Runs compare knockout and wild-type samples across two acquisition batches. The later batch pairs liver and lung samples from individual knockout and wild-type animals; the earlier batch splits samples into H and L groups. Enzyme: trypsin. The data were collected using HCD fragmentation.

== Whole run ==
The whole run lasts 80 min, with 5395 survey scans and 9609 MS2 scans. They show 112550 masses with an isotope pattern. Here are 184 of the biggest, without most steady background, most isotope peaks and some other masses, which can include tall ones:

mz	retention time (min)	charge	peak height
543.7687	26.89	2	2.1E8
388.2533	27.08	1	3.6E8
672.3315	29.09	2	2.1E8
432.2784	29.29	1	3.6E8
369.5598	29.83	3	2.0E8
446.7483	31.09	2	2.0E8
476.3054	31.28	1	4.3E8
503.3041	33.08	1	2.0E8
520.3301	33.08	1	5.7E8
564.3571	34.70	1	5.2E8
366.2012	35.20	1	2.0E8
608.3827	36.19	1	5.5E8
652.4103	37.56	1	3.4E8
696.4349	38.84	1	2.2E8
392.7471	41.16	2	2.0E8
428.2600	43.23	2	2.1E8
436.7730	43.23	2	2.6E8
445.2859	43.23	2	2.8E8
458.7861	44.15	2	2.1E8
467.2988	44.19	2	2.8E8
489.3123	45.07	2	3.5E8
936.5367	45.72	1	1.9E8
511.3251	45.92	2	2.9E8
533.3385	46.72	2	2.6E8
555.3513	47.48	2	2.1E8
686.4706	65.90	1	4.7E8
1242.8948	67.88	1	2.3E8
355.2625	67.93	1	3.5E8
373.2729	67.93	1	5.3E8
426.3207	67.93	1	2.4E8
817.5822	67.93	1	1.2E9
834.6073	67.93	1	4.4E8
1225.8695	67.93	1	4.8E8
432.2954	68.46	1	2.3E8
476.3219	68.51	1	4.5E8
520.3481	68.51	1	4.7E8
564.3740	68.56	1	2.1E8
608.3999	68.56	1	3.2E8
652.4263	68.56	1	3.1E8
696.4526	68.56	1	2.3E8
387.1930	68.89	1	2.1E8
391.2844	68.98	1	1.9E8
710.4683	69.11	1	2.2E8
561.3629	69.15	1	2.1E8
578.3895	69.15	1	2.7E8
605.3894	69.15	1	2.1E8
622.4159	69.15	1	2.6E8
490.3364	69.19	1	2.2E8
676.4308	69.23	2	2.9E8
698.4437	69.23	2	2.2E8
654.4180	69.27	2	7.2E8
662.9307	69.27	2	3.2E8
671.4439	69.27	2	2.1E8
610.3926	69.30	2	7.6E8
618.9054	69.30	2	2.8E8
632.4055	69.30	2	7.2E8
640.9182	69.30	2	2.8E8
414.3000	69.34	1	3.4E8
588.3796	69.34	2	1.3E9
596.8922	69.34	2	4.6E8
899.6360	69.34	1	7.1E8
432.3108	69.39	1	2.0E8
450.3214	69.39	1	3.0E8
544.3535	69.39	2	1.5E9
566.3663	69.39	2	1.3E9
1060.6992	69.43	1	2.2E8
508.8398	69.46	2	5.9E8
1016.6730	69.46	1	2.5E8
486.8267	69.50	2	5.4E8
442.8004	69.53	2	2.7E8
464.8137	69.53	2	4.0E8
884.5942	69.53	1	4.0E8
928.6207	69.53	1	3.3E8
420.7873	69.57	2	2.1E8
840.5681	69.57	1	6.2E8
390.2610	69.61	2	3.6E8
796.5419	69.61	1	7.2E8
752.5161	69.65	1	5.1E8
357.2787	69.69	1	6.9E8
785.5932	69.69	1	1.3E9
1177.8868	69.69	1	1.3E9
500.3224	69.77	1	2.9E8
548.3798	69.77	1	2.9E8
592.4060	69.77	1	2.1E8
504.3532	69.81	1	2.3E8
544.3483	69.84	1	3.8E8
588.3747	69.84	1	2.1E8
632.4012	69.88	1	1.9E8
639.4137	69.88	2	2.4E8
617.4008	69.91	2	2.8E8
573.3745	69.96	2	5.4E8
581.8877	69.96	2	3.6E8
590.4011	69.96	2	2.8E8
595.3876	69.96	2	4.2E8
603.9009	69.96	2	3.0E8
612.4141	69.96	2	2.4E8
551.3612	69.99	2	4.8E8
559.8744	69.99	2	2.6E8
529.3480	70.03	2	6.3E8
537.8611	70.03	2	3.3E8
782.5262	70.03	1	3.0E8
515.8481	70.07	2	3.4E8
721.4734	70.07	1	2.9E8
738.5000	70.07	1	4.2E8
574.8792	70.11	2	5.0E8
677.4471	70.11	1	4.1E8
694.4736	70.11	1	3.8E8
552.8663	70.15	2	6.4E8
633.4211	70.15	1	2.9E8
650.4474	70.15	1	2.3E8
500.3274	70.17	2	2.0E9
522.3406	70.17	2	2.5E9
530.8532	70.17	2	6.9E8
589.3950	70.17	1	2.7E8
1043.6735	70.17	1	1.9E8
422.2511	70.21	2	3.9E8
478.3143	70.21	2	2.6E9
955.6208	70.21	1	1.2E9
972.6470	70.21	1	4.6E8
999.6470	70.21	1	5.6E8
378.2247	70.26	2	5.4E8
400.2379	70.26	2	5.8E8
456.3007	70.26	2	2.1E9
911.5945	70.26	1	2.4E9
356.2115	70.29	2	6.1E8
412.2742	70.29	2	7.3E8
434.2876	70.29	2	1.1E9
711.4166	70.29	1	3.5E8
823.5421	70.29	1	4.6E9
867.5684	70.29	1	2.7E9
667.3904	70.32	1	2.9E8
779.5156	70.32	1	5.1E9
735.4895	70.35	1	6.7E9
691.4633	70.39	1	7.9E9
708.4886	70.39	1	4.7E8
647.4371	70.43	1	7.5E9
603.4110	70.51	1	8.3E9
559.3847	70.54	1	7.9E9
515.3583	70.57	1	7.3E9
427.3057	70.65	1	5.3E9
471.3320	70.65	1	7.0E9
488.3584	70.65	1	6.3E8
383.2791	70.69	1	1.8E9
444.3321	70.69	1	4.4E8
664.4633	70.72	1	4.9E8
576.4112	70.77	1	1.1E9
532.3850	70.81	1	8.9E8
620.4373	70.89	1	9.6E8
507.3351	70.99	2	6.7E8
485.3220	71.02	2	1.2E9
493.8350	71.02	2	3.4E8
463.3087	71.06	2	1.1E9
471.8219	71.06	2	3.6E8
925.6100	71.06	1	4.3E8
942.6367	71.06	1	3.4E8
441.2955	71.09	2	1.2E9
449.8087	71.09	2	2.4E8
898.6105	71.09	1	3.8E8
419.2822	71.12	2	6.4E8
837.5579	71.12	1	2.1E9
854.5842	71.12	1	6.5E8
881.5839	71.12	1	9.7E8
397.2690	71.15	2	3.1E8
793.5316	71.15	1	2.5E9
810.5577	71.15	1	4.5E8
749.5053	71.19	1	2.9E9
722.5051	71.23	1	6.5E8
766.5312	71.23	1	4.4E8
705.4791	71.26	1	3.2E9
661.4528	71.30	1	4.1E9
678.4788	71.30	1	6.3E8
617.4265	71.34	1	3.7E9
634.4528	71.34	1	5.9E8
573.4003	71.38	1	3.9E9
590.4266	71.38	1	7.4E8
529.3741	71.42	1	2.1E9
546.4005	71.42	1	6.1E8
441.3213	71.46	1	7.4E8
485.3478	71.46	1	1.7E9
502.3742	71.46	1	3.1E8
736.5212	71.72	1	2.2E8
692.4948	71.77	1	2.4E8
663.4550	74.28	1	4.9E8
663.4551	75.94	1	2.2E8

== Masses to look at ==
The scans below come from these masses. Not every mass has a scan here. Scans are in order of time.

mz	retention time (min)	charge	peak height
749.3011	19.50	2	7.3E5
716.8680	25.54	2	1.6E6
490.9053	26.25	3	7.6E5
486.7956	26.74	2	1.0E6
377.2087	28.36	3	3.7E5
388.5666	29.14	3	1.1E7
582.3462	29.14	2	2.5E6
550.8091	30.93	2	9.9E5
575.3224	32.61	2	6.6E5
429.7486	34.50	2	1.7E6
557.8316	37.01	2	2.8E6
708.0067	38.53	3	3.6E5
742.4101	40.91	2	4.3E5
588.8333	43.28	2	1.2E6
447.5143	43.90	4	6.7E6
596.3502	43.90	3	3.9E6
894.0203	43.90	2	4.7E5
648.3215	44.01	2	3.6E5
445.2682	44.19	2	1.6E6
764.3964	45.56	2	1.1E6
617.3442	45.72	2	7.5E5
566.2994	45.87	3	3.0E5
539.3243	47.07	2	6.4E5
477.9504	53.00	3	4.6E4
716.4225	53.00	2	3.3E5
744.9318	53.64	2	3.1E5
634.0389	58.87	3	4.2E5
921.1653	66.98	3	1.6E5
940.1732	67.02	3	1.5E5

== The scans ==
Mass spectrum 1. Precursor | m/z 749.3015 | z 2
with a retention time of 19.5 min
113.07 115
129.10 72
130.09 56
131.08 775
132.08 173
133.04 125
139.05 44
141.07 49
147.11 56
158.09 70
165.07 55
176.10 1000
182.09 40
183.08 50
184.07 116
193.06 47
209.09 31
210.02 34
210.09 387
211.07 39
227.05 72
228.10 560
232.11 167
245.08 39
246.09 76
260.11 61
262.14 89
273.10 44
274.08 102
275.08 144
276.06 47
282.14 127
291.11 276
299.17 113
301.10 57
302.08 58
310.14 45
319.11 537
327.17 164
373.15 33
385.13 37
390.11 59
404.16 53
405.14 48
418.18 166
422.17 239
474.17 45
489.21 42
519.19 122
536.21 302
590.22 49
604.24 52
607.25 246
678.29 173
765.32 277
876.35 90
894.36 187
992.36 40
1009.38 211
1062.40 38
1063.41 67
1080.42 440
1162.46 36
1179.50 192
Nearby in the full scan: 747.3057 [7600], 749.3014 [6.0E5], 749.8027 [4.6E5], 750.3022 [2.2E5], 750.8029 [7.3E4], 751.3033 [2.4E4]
Leading candidate: (cam)-TC(cam)VADESAANC(cam)DK - 0.85; or anything else - 0.15
Explained peaks: 129.10 y1-H2O, 130.09 y1-NH3, 131.08 a1, 133.04 imm(C(cam)), 147.11 y1, 232.11 int(C(cam)V-CO), 245.08 int(DE), 260.11 int(C(cam)V), 262.14 y2, 275.08 int(NC(cam)), 276.06 int(C(cam)D), 291.11 a2, 301.10 b2-H2O, 319.11 b2, 390.11 int(NC(cam)D), 404.16 y3-H2O, 405.14 y3-NH3, 418.18 b3, 422.17 y3, 489.21 b4, 519.19 y4-NH3, 536.21 y4, 590.22 y5-NH3, 604.24 b5, 607.25 y5, 678.29 y6, 765.32 y7, 876.35 y8-H2O, 894.36 y8, 992.36 y9-NH3, 1009.38 y9, 1080.42 y10, 1162.46 y11-NH3, 1179.50 y11

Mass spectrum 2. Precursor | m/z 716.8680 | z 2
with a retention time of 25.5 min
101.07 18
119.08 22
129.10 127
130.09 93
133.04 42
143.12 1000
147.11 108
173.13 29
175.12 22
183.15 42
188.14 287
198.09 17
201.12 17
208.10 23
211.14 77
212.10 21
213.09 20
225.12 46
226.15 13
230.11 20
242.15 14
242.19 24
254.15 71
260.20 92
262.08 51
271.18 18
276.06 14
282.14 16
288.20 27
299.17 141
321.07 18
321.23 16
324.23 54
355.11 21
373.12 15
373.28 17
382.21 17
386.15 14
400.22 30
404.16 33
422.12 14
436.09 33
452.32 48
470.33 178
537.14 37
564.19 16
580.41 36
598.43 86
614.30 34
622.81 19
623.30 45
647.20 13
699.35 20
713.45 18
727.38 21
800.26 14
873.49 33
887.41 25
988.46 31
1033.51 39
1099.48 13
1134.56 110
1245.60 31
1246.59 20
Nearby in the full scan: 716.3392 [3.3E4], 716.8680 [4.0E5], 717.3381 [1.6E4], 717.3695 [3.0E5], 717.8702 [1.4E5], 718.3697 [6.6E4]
Leading candidate: (cam)-LQTC(cam)C(cam)DKPLLK - 0.75; or anything else - 0.25
Explained peaks: 101.07 imm(Q), 129.10 y1-H2O, 130.09 y1-NH3, 133.04 imm(C(cam)), 143.12 a1, 147.11 y1, 183.15 int(PL-CO), 211.14 int(PL), 212.10 int(QT-H2O), 226.15 int(KP), 230.11 int(QT), 242.19 y2-H2O, 260.20 y2, 262.08 int(TC(cam)), 271.18 a2, 276.06 int(C(cam)D), 282.14 b2-NH3, 299.17 b2, 321.07 int(C(cam)C(cam)), 324.23 int(PLL), 373.28 y3, 382.21 b3-H2O, 400.22 b3, 404.16 int(C(cam)DK), 422.12 int(TC(cam)C(cam)), 436.09 int(C(cam)C(cam)D), 452.32 y4-H2O, 470.33 y4, 537.14 int(TC(cam)C(cam)D), 564.19 int(C(cam)C(cam)DK), 598.43 y5, 622.81 y10-H2O++, 623.30 y10-NH3++, 713.45 y6, 873.49 y7, 1033.51 y8, 1134.56 y9, 1245.60 y10-NH3

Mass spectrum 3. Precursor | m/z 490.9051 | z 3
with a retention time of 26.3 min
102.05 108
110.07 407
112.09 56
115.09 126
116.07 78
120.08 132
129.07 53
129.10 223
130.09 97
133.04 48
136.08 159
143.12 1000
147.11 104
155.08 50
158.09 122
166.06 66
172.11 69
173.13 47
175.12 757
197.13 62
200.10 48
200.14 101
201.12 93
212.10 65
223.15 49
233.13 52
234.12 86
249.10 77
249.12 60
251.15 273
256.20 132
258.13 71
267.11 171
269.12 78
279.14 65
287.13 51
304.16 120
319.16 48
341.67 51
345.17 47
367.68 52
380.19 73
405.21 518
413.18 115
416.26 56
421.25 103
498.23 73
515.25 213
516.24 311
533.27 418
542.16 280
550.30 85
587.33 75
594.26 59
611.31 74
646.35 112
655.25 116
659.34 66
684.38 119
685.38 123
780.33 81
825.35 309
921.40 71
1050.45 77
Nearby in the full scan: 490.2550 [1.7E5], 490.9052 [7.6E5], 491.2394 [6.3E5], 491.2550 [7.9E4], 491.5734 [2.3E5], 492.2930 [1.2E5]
Leading candidate: (cam)-ILHEC(cam)DLQTER - 0.70; or anything else - 0.30
Explained peaks: 102.05 imm(E), 110.07 imm(H), 112.09 imm(R-NH3), 133.04 imm(C(cam)), 143.12 a1, 158.09 y1-NH3, 175.12 y1, 223.15 int(LH-CO), 249.10 int(HE-H2O), 251.15 int(LH), 256.20 a2, 258.13 y4-H2O++, 267.11 int(HE), 287.13 y2-NH3, 304.16 y2, 380.19 int(LHE), 405.21 y3, 413.18 b6++, 421.25 b3, 515.25 y4-H2O, 516.24 y4-NH3, 533.27 y4, 542.16 int(HEC(cam)D), 550.30 b4, 594.26 y9++, 646.35 y5, 825.35 b6, 921.40 y7, 1050.45 y8

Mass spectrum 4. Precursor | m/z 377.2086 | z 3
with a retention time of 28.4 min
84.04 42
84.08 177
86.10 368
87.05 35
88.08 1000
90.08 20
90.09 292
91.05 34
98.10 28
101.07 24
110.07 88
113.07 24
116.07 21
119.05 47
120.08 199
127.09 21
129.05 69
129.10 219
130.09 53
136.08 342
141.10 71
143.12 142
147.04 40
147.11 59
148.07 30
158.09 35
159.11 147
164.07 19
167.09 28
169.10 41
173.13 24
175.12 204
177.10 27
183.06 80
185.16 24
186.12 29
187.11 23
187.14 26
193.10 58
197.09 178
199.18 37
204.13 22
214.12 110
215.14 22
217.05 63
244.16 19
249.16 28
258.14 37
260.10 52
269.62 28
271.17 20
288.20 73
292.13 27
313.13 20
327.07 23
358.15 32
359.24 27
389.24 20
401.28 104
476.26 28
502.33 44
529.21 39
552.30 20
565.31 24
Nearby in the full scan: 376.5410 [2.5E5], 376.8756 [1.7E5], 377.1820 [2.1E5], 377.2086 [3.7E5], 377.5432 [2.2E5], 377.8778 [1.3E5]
Leading candidate: (cam)-YHGNVTLLR - 0.60; or YH(cam)GNVTLLR - 0.15; or anything else - 0.25
Explained peaks for the first candidate: 86.10 imm(L/I), 87.05 imm(N), 110.07 imm(H), 136.08 imm(Y), 158.09 y1-NH3, 175.12 y1, 193.10 a1, 271.17 y2-NH3, 288.20 y2, 358.15 b2, 401.28 y3, 502.33 y4, 529.21 b4

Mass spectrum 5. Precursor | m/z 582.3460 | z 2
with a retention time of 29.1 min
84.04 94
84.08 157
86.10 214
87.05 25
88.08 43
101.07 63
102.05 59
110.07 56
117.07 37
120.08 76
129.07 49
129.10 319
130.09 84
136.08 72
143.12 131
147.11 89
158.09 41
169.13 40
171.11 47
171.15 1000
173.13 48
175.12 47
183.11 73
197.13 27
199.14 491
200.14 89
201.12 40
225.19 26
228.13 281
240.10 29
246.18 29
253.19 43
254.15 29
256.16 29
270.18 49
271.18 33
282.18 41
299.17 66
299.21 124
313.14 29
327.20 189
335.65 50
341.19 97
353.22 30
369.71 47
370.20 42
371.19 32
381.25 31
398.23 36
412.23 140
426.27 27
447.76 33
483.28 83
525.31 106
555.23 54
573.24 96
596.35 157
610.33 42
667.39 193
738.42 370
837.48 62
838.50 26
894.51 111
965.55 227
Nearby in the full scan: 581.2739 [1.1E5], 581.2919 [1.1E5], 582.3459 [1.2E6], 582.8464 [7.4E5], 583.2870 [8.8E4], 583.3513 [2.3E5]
Leading candidate: VVAGVAAALAH(cam)K - 0.90
Explained peaks: 84.08 imm(K-NH3), 86.10 imm(L/I), 101.07 int(AG-CO), 110.07 imm(H), 129.07 int(AG), 129.10 y1-H2O, 130.09 y1-NH3, 143.12 int(VA-CO), 147.11 y1, 171.11 int(VA), 171.15 a2, 199.14 b2, 228.13 int(VAG), 256.16 int(AAL), 270.18 b3, 299.17 int(AGVA), 299.21 a4, 327.20 b4, 341.19 y2, 369.71 y7++, 412.23 y3, 426.27 b5, 447.76 y9++, 483.28 y10++, 525.31 y4, 596.35 y5, 667.39 y6, 738.42 y7, 894.51 y9, 965.55 y10

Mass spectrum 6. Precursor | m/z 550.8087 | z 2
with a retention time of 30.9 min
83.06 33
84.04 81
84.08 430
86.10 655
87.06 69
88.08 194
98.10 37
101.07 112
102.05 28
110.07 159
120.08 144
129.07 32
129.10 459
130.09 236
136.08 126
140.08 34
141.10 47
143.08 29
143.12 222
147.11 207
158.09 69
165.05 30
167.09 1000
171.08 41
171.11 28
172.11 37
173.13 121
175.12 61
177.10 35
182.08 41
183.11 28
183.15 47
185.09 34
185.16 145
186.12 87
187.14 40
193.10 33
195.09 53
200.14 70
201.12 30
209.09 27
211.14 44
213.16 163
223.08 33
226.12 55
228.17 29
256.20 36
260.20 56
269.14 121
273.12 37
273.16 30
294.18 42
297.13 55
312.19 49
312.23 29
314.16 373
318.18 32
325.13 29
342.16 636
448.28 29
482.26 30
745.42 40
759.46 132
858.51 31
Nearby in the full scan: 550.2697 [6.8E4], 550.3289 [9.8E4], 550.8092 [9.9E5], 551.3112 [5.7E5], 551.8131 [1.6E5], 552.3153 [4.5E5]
Leading candidate: (cam)-HFPLTSTLK - 0.75; or H(cam)FPLTSTLK - 0.10
Explained peaks for the first candidate: 84.08 imm(K-NH3), 86.10 imm(L/I), 110.07 imm(H), 120.08 imm(F), 129.10 y1-H2O, 130.09 y1-NH3, 147.11 y1, 167.09 a1, 183.15 int(PL-CO), 195.09 b1, 211.14 int(PL), 260.20 y2, 294.18 int(PLT-H2O), 312.19 int(PLT), 314.16 a2, 342.16 b2, 448.28 y4, 759.46 y7

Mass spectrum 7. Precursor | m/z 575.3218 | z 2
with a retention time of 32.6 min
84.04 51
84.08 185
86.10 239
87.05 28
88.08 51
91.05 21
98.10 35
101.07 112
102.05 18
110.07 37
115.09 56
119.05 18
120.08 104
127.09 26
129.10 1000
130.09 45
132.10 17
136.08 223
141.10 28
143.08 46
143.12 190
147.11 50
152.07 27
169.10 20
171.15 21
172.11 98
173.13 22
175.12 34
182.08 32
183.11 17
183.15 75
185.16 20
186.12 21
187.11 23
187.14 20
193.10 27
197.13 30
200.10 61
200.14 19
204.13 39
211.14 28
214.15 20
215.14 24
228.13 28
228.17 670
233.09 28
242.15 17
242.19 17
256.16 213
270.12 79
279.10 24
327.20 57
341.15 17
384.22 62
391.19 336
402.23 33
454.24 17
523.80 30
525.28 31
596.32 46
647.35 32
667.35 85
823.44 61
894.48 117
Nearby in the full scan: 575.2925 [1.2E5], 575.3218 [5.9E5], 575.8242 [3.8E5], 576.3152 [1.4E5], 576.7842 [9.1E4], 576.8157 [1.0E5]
Leading candidate: (cam)-IGVNLTPHNK - 0.40; or anything else - 0.60
Explained peaks: 84.08 imm(K-NH3), 86.10 imm(L/I), 87.05 imm(N), 110.07 imm(H), 129.10 y1-H2O, 130.09 y1-NH3, 143.12 a1, 147.11 y1, 200.14 a2, 228.13 b2, 327.20 b3, 596.32 y5, 823.44 y7

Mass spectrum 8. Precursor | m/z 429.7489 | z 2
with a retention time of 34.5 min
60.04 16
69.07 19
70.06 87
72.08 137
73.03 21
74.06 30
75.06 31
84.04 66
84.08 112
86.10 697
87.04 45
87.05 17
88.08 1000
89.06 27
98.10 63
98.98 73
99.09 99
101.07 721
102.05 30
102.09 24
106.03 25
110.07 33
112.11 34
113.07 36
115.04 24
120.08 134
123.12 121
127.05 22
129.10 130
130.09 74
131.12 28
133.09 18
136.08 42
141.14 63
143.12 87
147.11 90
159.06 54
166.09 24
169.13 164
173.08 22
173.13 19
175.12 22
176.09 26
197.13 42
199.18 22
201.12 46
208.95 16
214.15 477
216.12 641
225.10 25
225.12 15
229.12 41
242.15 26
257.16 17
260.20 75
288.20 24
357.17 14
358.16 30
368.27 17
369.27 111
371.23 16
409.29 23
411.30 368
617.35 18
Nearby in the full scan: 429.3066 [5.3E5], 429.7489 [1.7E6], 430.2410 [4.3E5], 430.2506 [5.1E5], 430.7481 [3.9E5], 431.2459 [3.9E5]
Leading candidate: (cam)-ALDLELK - 0.25; or LQDLELK - 0.10; or anything else - 0.65
Explained peaks for the first candidate: 84.04 imm(E-H2O), 84.08 imm(K-NH3), 86.10 imm(L/I), 101.07 a1, 102.05 imm(E), 129.10 y1-H2O, 130.09 y1-NH3, 147.11 y1, 214.15 a2, 242.15 b2, 260.20 y2, 357.17 b3, 358.16 int(DLE), 371.23 y3-H2O, 617.35 y5

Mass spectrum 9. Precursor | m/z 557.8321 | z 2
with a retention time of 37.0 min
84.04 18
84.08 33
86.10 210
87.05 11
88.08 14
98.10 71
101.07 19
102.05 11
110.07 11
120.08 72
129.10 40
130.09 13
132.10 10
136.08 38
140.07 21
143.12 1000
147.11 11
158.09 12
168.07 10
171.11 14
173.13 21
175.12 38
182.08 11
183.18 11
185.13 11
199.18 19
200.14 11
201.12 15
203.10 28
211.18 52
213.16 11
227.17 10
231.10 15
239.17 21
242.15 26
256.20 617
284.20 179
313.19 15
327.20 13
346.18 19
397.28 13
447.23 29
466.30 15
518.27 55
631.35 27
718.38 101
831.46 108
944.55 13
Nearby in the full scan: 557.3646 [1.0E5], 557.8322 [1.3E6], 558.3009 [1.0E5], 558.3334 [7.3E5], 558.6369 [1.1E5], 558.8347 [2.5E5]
Leading candidate: (cam)-ILISLATGNR - 0.90
Explained peaks: 86.10 imm(L/I), 87.05 imm(N), 143.12 a1, 158.09 y1-NH3, 171.11 b1, 173.13 int(IS-CO), 175.12 y1, 185.13 int(LA), 199.18 int(LI-CO), 201.12 int(IS), 227.17 int(LI), 256.20 a2, 284.20 b2, 346.18 y3, 397.28 b3, 447.23 y4, 466.30 b4-H2O, 518.27 y5, 631.35 y6, 718.38 y7, 831.46 y8, 944.55 y9

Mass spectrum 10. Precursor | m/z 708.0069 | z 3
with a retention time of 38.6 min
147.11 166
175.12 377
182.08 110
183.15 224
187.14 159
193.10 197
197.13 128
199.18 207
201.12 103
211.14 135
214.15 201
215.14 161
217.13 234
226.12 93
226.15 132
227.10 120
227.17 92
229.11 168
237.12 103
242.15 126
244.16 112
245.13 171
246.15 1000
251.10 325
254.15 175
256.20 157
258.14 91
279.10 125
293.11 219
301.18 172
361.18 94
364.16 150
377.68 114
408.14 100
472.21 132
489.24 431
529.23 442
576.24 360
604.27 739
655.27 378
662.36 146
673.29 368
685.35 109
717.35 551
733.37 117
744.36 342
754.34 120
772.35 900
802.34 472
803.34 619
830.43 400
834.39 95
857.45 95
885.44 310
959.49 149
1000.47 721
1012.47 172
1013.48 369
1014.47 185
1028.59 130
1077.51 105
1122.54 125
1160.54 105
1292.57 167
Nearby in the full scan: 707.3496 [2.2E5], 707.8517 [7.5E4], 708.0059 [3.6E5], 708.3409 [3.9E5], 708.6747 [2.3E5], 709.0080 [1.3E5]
Leading candidate: (cam)-RAEDGSVIDYELIDQDAR - 0.70; or anything else - 0.30
Explained peaks: 175.12 y1, 199.18 int(LI-CO), 201.12 int(ID-CO), 227.17 int(LI), 229.11 int(ID), 246.15 y2, 251.10 int(DY-CO), 279.10 int(DY), 293.11 int(YE), 361.18 y3, 377.68 b7-H2O++, 408.14 int(DYE), 472.21 y4-NH3, 489.24 y4, 529.23 b4, 604.27 y5, 655.27 b6-H2O, 673.29 b6, 717.35 y6, 744.36 a7, 754.34 b7-H2O, 772.35 b7, 830.43 y7, 857.45 a8, 885.44 b8, 1000.47 b9, 1122.54 y9, 1292.57 b11

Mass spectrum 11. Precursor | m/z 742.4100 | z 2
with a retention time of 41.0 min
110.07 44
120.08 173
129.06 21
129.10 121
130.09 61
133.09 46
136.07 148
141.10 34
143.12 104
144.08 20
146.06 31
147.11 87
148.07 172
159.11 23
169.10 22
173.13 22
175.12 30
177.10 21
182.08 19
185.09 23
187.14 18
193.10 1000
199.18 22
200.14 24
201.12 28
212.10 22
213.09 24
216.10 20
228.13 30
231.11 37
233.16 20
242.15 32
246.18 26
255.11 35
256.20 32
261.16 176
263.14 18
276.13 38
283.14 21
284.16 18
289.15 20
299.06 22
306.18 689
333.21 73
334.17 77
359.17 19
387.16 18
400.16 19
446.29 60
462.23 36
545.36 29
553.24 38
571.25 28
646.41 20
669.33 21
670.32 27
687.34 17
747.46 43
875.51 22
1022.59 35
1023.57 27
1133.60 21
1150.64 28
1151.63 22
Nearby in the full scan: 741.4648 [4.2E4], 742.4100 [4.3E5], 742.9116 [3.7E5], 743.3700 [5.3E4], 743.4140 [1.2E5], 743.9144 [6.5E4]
Leading candidate: (cam)-YIQFQTTVISVK - 0.65; or (cam)-YIQFQTTVLSVK - 0.10; or anything else - 0.25
Explained peaks for the first candidate: 120.08 imm(F), 129.10 y1-H2O, 130.09 y1-NH3, 136.07 imm(Y), 147.11 y1, 173.13 int(TV-CO), 193.10 a1, 201.12 int(TV), 242.15 int(IQ), 246.18 y2, 276.13 int(QF), 306.18 a2, 333.21 y3, 334.17 b2, 446.29 y4, 462.23 b3, 545.36 y5, 646.41 y6, 747.46 y7, 875.51 y8, 1022.59 y9, 1133.60 b9-H2O, 1150.64 y10

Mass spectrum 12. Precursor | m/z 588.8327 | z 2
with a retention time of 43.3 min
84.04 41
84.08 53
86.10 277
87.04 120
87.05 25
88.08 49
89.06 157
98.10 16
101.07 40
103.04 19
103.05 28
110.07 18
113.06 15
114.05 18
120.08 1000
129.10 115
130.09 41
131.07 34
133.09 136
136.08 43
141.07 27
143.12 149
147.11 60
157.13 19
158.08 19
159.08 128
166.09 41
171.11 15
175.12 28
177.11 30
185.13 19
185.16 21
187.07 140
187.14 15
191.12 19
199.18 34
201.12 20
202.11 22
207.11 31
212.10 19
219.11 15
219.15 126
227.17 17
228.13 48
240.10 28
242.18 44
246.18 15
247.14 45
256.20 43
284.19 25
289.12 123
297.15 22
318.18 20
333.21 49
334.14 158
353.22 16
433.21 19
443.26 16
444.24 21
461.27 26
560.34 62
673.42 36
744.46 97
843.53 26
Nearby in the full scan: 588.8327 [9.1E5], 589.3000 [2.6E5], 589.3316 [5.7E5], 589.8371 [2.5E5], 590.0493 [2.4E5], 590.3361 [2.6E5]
Leading candidate: DAFVAIVQSVK - 0.99
Explained peaks: 84.04 imm(Q-NH3), 84.08 imm(K-NH3), 86.10 imm(L/I), 101.07 imm(Q), 120.08 imm(F), 129.10 y1-H2O, 130.09 y1-NH3, 143.12 int(VA-CO), 147.11 y1, 157.13 int(AI-CO), 159.08 a2, 171.11 int(VA), 185.13 int(AI), 187.07 b2, 191.12 int(AF-CO), 219.11 int(AF), 219.15 int(FV-CO), 228.13 int(VQ), 246.18 y2, 247.14 int(FV), 284.19 int(VAI), 318.18 int(AFV), 333.21 y3, 334.14 b3, 433.21 b4, 443.26 y4-H2O, 444.24 y4-NH3, 461.27 y4, 560.34 y5, 673.42 y6, 744.46 y7, 843.53 y8

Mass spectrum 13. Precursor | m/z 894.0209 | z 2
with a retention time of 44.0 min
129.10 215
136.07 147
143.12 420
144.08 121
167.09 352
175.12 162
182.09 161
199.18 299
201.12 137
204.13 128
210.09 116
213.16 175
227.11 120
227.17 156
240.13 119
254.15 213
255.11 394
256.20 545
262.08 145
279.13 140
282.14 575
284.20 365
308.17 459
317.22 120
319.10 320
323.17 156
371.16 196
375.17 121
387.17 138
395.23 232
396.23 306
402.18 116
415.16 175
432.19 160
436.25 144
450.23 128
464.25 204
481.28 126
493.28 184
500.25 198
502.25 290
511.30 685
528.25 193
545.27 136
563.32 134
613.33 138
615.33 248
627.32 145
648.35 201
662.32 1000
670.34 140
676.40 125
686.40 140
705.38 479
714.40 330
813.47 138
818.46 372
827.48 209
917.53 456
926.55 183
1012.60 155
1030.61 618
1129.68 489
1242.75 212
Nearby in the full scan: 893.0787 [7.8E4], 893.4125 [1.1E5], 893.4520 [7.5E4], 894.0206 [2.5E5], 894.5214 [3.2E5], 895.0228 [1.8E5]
Leading candidate: LLGNM(ox)IVIVLGHH(cam)LGK - 0.90
Explained peaks: 129.10 y1-H2O, 199.18 a2, 204.13 y2, 227.17 b2, 256.20 a3, 284.20 b3, 308.17 int(LGH), 317.22 y3, 319.10 int(GNM(ox)), 375.17 int(NM(ox)I), 432.19 int(LGNM(ox)), 481.28 b5-CH4SO, 493.28 y4-H2O, 502.25 int(LGHH(cam)), 511.30 y4, 528.25 b5-NH3, 545.27 b5, 648.35 y5, 705.38 y6, 818.46 y7, 917.53 y8, 1030.61 y9, 1129.68 y10, 1242.75 y11

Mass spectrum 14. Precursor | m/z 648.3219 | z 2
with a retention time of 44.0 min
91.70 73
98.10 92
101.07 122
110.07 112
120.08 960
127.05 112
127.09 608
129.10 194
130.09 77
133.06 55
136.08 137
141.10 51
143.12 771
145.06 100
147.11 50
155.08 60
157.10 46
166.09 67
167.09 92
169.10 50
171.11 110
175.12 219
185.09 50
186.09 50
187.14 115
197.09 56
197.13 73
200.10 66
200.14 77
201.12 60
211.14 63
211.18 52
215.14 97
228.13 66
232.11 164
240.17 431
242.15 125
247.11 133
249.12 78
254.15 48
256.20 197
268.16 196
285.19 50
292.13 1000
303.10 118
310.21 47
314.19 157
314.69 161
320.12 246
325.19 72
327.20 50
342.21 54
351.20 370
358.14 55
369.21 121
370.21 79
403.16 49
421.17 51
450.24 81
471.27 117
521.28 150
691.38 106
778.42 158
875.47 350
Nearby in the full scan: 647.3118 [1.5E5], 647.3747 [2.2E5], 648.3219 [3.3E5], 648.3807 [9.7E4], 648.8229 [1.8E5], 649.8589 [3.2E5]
Leading candidate: (cam)-DFTPSGIAGAFR - 0.55; or D(cam)FTPSGIAGAFR - 0.10; or anything else - 0.35
Explained peaks for the first candidate: 120.08 imm(F), 145.06 a1, 175.12 y1, 200.10 int(AGA), 242.15 int(GIA), 292.13 a2, 320.12 b2, 403.16 b3-H2O, 421.17 b3, 450.24 y4, 521.28 y5, 691.38 y7, 778.42 y8, 875.47 y9

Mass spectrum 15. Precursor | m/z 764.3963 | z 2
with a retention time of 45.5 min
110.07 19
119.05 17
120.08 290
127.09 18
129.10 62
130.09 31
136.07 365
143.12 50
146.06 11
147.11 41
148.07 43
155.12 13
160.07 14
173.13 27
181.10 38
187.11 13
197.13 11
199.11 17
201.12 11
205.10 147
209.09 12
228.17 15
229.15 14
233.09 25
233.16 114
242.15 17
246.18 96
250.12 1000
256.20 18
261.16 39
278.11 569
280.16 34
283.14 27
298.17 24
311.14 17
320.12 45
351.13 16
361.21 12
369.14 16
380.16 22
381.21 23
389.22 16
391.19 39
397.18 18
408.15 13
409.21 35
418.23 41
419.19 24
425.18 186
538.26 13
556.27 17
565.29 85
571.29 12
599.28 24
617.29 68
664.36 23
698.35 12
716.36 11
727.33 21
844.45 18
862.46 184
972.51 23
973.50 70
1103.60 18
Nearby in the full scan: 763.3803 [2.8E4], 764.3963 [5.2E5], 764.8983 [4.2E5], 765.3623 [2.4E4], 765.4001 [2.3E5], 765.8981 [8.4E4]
Leading candidate: (cam)-GYFIQPTVFGDVK - 0.75; or anything else - 0.25
Explained peaks: 120.08 imm(F), 129.10 y1-H2O, 130.09 y1-NH3, 136.07 imm(Y), 147.11 y1, 173.13 int(TV-CO), 181.10 int(PT-H2O), 199.11 int(PT), 201.12 int(TV), 205.10 int(FG), 228.17 y2-H2O, 229.15 y2-NH3, 233.16 int(FI-CO), 242.15 int(IQ), 246.18 y2, 250.12 a2, 261.16 int(FI), 278.11 b2, 280.16 int(PTV-H2O), 283.14 int(YF-CO), 298.17 int(PTV), 311.14 int(YF), 320.12 int(FGD), 361.21 y3, 389.22 int(FIQ), 397.18 a3, 418.23 y4, 419.19 int(VFGD), 425.18 b3, 538.26 b4, 565.29 y5, 617.29 int(PTVFGD), 664.36 y6, 844.45 y8-H2O, 862.46 y8, 972.51 y9-H2O, 973.50 y9-NH3, 1103.60 y10

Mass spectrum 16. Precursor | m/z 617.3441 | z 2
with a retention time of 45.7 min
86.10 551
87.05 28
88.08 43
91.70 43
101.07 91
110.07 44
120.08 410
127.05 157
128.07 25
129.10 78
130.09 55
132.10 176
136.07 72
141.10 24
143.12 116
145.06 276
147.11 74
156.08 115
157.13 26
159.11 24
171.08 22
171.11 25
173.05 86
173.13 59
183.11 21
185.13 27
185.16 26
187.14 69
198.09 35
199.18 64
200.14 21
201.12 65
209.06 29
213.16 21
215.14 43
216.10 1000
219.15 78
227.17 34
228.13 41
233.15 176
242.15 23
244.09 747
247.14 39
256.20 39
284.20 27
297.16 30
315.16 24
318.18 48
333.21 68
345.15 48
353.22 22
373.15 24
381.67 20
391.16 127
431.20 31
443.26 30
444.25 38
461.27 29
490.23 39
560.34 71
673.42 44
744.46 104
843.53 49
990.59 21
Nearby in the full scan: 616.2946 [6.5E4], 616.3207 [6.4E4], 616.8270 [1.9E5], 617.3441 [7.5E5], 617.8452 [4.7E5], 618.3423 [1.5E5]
Against scan 12, this peptide measures about 57.02 Da heavier. Recurring here: that scan's y1, y3, y4, y5, y6, y7 and y8. Shifted by that mass: that scan's b2 to 244.09, b3 to 391.16, b4 to 490.23.
Leading candidate: (cam)-DAFVAIVQSVK - 0.85; or anything else - 0.15
Explained peaks: 86.10 imm(L/I), 101.07 imm(Q), 120.08 imm(F), 129.10 y1-H2O, 130.09 y1-NH3, 143.12 int(VA-CO), 145.06 a1, 147.11 y1, 157.13 int(AI-CO), 171.11 int(VA), 173.05 b1, 185.13 int(AI), 185.16 int(IV-CO), 200.14 int(VQ-CO), 213.16 int(IV), 216.10 a2, 219.15 int(FV-CO), 228.13 int(VQ), 244.09 b2, 247.14 int(FV), 284.20 int(VAI), 297.16 int(VQS-H2O), 315.16 int(VQS), 318.18 int(AFV), 333.21 y3, 373.15 b3-H2O, 391.16 b3, 443.26 y4-H2O, 444.25 y4-NH3, 461.27 y4, 490.23 b4, 560.34 y5, 673.42 y6, 744.46 y7, 843.53 y8, 990.59 y9

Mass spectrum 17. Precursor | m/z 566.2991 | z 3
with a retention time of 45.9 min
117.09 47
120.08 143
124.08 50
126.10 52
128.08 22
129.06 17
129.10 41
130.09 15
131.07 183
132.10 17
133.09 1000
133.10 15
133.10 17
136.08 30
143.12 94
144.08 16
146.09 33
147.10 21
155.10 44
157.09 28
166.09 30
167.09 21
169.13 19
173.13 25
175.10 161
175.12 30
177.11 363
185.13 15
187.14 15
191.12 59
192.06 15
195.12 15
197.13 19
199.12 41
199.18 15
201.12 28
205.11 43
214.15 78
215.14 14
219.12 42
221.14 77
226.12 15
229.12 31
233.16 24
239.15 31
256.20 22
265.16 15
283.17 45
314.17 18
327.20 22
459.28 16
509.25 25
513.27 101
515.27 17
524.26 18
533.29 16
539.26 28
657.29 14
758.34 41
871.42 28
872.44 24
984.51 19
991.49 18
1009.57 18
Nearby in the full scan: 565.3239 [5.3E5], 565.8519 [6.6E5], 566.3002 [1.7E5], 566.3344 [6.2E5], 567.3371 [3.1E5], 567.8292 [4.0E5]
Leading candidate: (cam)-ALSAIAELLTSEHER - 0.35; or anything else - 0.65
Explained peaks: 129.06 b1, 175.12 y1, 214.15 a2, 657.29 y5, 758.34 y6, 871.42 y7, 984.51 y8

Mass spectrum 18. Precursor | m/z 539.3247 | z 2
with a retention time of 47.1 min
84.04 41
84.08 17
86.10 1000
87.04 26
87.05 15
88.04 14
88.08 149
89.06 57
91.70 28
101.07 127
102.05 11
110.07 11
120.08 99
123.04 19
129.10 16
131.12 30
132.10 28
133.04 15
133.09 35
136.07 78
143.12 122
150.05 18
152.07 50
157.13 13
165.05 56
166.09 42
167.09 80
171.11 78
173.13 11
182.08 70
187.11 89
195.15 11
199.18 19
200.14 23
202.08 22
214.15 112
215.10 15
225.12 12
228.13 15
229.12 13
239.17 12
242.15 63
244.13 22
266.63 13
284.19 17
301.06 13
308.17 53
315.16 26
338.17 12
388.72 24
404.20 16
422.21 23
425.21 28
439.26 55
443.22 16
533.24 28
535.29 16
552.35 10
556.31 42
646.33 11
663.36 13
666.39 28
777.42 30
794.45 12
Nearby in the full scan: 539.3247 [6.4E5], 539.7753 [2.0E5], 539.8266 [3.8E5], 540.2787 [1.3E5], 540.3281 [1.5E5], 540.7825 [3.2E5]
Leading candidate: no confident match

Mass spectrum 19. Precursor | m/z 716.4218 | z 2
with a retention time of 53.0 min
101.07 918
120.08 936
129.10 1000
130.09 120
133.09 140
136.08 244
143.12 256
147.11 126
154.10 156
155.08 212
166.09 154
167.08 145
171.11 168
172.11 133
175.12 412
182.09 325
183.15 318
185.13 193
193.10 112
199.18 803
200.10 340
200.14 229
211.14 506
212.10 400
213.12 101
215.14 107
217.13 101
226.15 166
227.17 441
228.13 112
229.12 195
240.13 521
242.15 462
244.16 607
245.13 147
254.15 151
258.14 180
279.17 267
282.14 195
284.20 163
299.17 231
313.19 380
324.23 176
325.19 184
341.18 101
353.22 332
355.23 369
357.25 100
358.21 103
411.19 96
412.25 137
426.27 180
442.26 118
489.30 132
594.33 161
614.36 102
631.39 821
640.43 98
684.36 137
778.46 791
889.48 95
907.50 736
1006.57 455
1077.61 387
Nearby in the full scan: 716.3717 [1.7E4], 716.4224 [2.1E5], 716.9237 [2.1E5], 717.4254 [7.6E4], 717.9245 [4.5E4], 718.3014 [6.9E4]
Leading candidate: ILQAVEFPFLVR - 0.99
Explained peaks: 101.07 imm(Q), 120.08 imm(F), 175.12 y1, 199.18 a2, 227.17 b2, 299.17 int(QAV), 313.19 int(LQA), 355.23 b3, 358.21 int(PFL), 412.25 int(LQAV), 426.27 b4, 594.33 y10-H2O++, 614.36 y5-NH3, 631.39 y5, 778.46 y6, 907.50 y7, 1006.57 y8, 1077.61 y9

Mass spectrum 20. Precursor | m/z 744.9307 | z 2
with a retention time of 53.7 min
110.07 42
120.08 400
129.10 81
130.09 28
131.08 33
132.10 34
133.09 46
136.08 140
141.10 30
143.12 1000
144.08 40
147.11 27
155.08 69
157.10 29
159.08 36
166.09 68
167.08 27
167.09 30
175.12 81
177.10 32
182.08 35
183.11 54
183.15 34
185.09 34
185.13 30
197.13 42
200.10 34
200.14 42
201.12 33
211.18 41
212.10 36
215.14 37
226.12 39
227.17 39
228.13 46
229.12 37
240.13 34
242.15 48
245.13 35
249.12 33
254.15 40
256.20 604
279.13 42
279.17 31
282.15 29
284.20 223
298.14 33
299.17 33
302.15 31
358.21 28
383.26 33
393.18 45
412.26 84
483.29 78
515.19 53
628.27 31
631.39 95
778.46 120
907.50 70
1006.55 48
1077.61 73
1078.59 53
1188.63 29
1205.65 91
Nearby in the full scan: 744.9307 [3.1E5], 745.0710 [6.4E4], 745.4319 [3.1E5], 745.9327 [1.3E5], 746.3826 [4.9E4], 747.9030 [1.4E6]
Against scan 19, this peptide measures about 57.02 Da heavier. Shared peaks include that scan's y1, y5, y6, y7 and y9. Shifted by that mass: scan 19's b2 to 284.20, b3 to 412.26, b4 to 483.29.
Leading candidate: (cam)-ILQAVEFPFLVR - 0.70; or anything else - 0.30
Explained peaks: 120.08 imm(F), 143.12 a1, 175.12 y1, 200.10 int(QA), 201.12 int(VE-CO), 229.12 int(VE), 242.15 int(LQ), 245.13 int(FP), 256.20 a2, 284.20 b2, 299.17 int(QAV), 358.21 int(PFL), 412.26 b3, 483.29 b4, 631.39 y5, 778.46 y6, 907.50 y7, 1077.61 y9, 1188.63 y10-NH3, 1205.65 y10

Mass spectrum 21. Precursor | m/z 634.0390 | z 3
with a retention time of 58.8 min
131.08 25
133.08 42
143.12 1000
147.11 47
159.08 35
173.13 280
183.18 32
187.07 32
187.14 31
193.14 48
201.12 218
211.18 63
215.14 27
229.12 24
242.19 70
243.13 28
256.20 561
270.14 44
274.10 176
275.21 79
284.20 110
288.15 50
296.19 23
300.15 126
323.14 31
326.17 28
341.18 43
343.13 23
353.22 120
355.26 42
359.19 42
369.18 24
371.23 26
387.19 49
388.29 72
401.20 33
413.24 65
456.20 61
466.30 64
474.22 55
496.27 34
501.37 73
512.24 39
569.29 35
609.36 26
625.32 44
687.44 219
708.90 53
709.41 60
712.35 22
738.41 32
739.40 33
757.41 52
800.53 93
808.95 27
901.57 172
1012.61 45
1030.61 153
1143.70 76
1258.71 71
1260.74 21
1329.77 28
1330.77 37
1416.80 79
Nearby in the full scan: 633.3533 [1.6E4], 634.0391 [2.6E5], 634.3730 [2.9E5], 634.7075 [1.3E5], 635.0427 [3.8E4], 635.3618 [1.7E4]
Leading candidate: (cam)-ILSISADIETIGEILKK - 0.70; or anything else - 0.30
Explained peaks: 131.08 int(SA-CO), 143.12 a1, 147.11 y1, 159.08 int(SA), 173.13 int(LS-CO), 187.07 int(AD), 187.14 int(TI-CO), 201.12 int(LS), 215.14 int(TI), 229.12 int(DI), 242.19 int(LK), 243.13 int(IE), 256.20 a2, 270.14 int(SIS-H2O), 274.10 int(SAD), 275.21 y2, 284.20 b2, 288.15 int(SIS), 300.15 int(ADI), 353.22 b3-H2O, 359.19 int(SISA), 371.23 b3, 387.19 int(ISAD), 388.29 y3, 401.20 int(ETIG), 413.24 int(IGEI), 466.30 b4-H2O, 501.37 y4, 687.44 y6, 708.90 y13++, 709.41 y13++ M+1, 739.40 b7-H2O, 757.41 b7, 800.53 y7, 808.95 y15++, 901.57 y8, 1012.61 y9-H2O, 1030.61 y9, 1143.70 y10, 1258.71 y11, 1329.77 y12, 1330.77 y12 M+1, 1416.80 y13

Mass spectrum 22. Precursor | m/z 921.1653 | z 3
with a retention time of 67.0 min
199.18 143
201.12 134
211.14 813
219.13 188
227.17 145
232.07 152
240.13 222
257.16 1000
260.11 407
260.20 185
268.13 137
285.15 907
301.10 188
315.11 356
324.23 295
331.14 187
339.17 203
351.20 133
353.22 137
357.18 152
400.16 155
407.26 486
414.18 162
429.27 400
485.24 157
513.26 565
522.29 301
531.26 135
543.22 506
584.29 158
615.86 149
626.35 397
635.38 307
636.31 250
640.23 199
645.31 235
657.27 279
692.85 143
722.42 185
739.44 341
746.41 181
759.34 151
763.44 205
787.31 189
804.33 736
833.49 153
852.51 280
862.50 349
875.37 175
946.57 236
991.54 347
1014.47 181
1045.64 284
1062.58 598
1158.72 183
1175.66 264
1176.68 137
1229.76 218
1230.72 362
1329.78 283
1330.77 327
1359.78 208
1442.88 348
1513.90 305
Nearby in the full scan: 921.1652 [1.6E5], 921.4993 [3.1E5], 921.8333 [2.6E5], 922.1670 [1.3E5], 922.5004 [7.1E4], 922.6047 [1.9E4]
Leading candidate: VC(cam)ASIAGQSISNTIALLAEVQLDFLK - 0.99
Explained peaks: 260.11 b2, 260.20 y2, 331.14 b3, 339.17 int(EVQ-H2O), 357.18 int(EVQ), 400.16 b4-H2O, 407.26 y3, 522.29 y4, 531.26 b5, 584.29 b6-H2O, 635.38 y5, 746.41 y6-NH3, 763.44 y6, 862.50 y7, 991.54 y8, 1062.58 y9, 1175.66 y10, 1359.78 y12

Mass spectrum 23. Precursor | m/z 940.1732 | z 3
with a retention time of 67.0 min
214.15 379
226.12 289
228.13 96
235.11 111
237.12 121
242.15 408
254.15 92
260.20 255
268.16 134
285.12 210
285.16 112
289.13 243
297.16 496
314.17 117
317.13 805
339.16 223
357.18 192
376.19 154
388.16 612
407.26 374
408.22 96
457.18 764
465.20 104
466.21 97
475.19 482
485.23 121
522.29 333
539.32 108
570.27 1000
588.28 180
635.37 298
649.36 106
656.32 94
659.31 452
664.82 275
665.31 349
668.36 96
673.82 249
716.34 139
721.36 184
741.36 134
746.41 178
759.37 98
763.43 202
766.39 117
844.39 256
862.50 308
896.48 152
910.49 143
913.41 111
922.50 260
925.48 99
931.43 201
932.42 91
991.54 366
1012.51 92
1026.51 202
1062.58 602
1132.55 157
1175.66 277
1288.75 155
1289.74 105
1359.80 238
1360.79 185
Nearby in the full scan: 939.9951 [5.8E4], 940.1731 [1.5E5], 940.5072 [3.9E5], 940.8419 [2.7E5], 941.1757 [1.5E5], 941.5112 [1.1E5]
Against scan 22, the neutral mass is about 57.02 Da heavier. The peaks in common include that scan's y3, y4, y5, y6, y7, y8, y9 and y10. Moved by the same mass: scan 22's b2 to 317.13, b3 to 388.16, b5 to 588.28.
Leading candidate: (cam)-VC(cam)ASIAGQSISNTIALLAEVQLDFLK - 0.90
Explained peaks: 214.15 int(QL-CO), 228.13 int(VQ), 242.15 int(QL), 260.20 y2, 289.13 a2, 314.17 int(LAE), 317.13 b2, 339.16 int(EVQ-H2O), 357.18 int(EVQ), 376.19 int(LDF), 388.16 b3, 407.26 y3, 457.18 b4-H2O, 475.19 b4, 522.29 y4, 570.27 b5-H2O, 588.28 b5, 635.37 y5, 659.31 b6, 716.34 b7, 746.41 y6-NH3, 763.43 y6, 844.39 b8, 862.50 y7, 913.41 b9-H2O, 931.43 b9, 991.54 y8, 1026.51 b10-H2O, 1062.58 y9, 1175.66 y10, 1288.75 y11

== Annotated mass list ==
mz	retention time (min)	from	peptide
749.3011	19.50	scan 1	(cam)-TC(cam)VADESAANC(cam)DK
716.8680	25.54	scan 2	(cam)-LQTC(cam)C(cam)DKPLLK (uncertain)
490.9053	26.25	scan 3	(cam)-ILHEC(cam)DLQTER (uncertain)
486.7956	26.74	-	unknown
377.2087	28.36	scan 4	(cam)-YHGNVTLLR (uncertain)
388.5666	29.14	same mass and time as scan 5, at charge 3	VVAGVAAALAH(cam)K
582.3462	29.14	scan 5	VVAGVAAALAH(cam)K
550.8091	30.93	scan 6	(cam)-HFPLTSTLK (site uncertain)
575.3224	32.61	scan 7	(cam)-IGVNLTPHNK (only a guess)
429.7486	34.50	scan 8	(cam)-ALDLELK (only a guess)
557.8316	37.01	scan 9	(cam)-ILISLATGNR
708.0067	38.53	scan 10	(cam)-RAEDGSVIDYELIDQDAR (uncertain)
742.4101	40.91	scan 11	(cam)-YIQFQTTVISVK (uncertain)
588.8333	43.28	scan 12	DAFVAIVQSVK
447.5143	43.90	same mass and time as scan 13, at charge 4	LLGNM(ox)IVIVLGHH(cam)LGK
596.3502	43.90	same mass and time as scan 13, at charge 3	LLGNM(ox)IVIVLGHH(cam)LGK
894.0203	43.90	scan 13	LLGNM(ox)IVIVLGHH(cam)LGK
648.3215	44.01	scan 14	(cam)-DFTPSGIAGAFR (uncertain)
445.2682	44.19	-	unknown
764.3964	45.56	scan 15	(cam)-GYFIQPTVFGDVK (uncertain)
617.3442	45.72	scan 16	(cam)-DAFVAIVQSVK
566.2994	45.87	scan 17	(cam)-ALSAIAELLTSEHER (only a guess)
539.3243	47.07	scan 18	unknown
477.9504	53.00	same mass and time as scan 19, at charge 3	ILQAVEFPFLVR
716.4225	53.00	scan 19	ILQAVEFPFLVR
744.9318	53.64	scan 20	(cam)-ILQAVEFPFLVR (uncertain)
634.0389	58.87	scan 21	(cam)-ILSISADIETIGEILKK (uncertain)
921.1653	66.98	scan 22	VC(cam)ASIAGQSISNTIALLAEVQLDFLK
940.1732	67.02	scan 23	(cam)-VC(cam)ASIAGQSISNTIALLAEVQLDFLK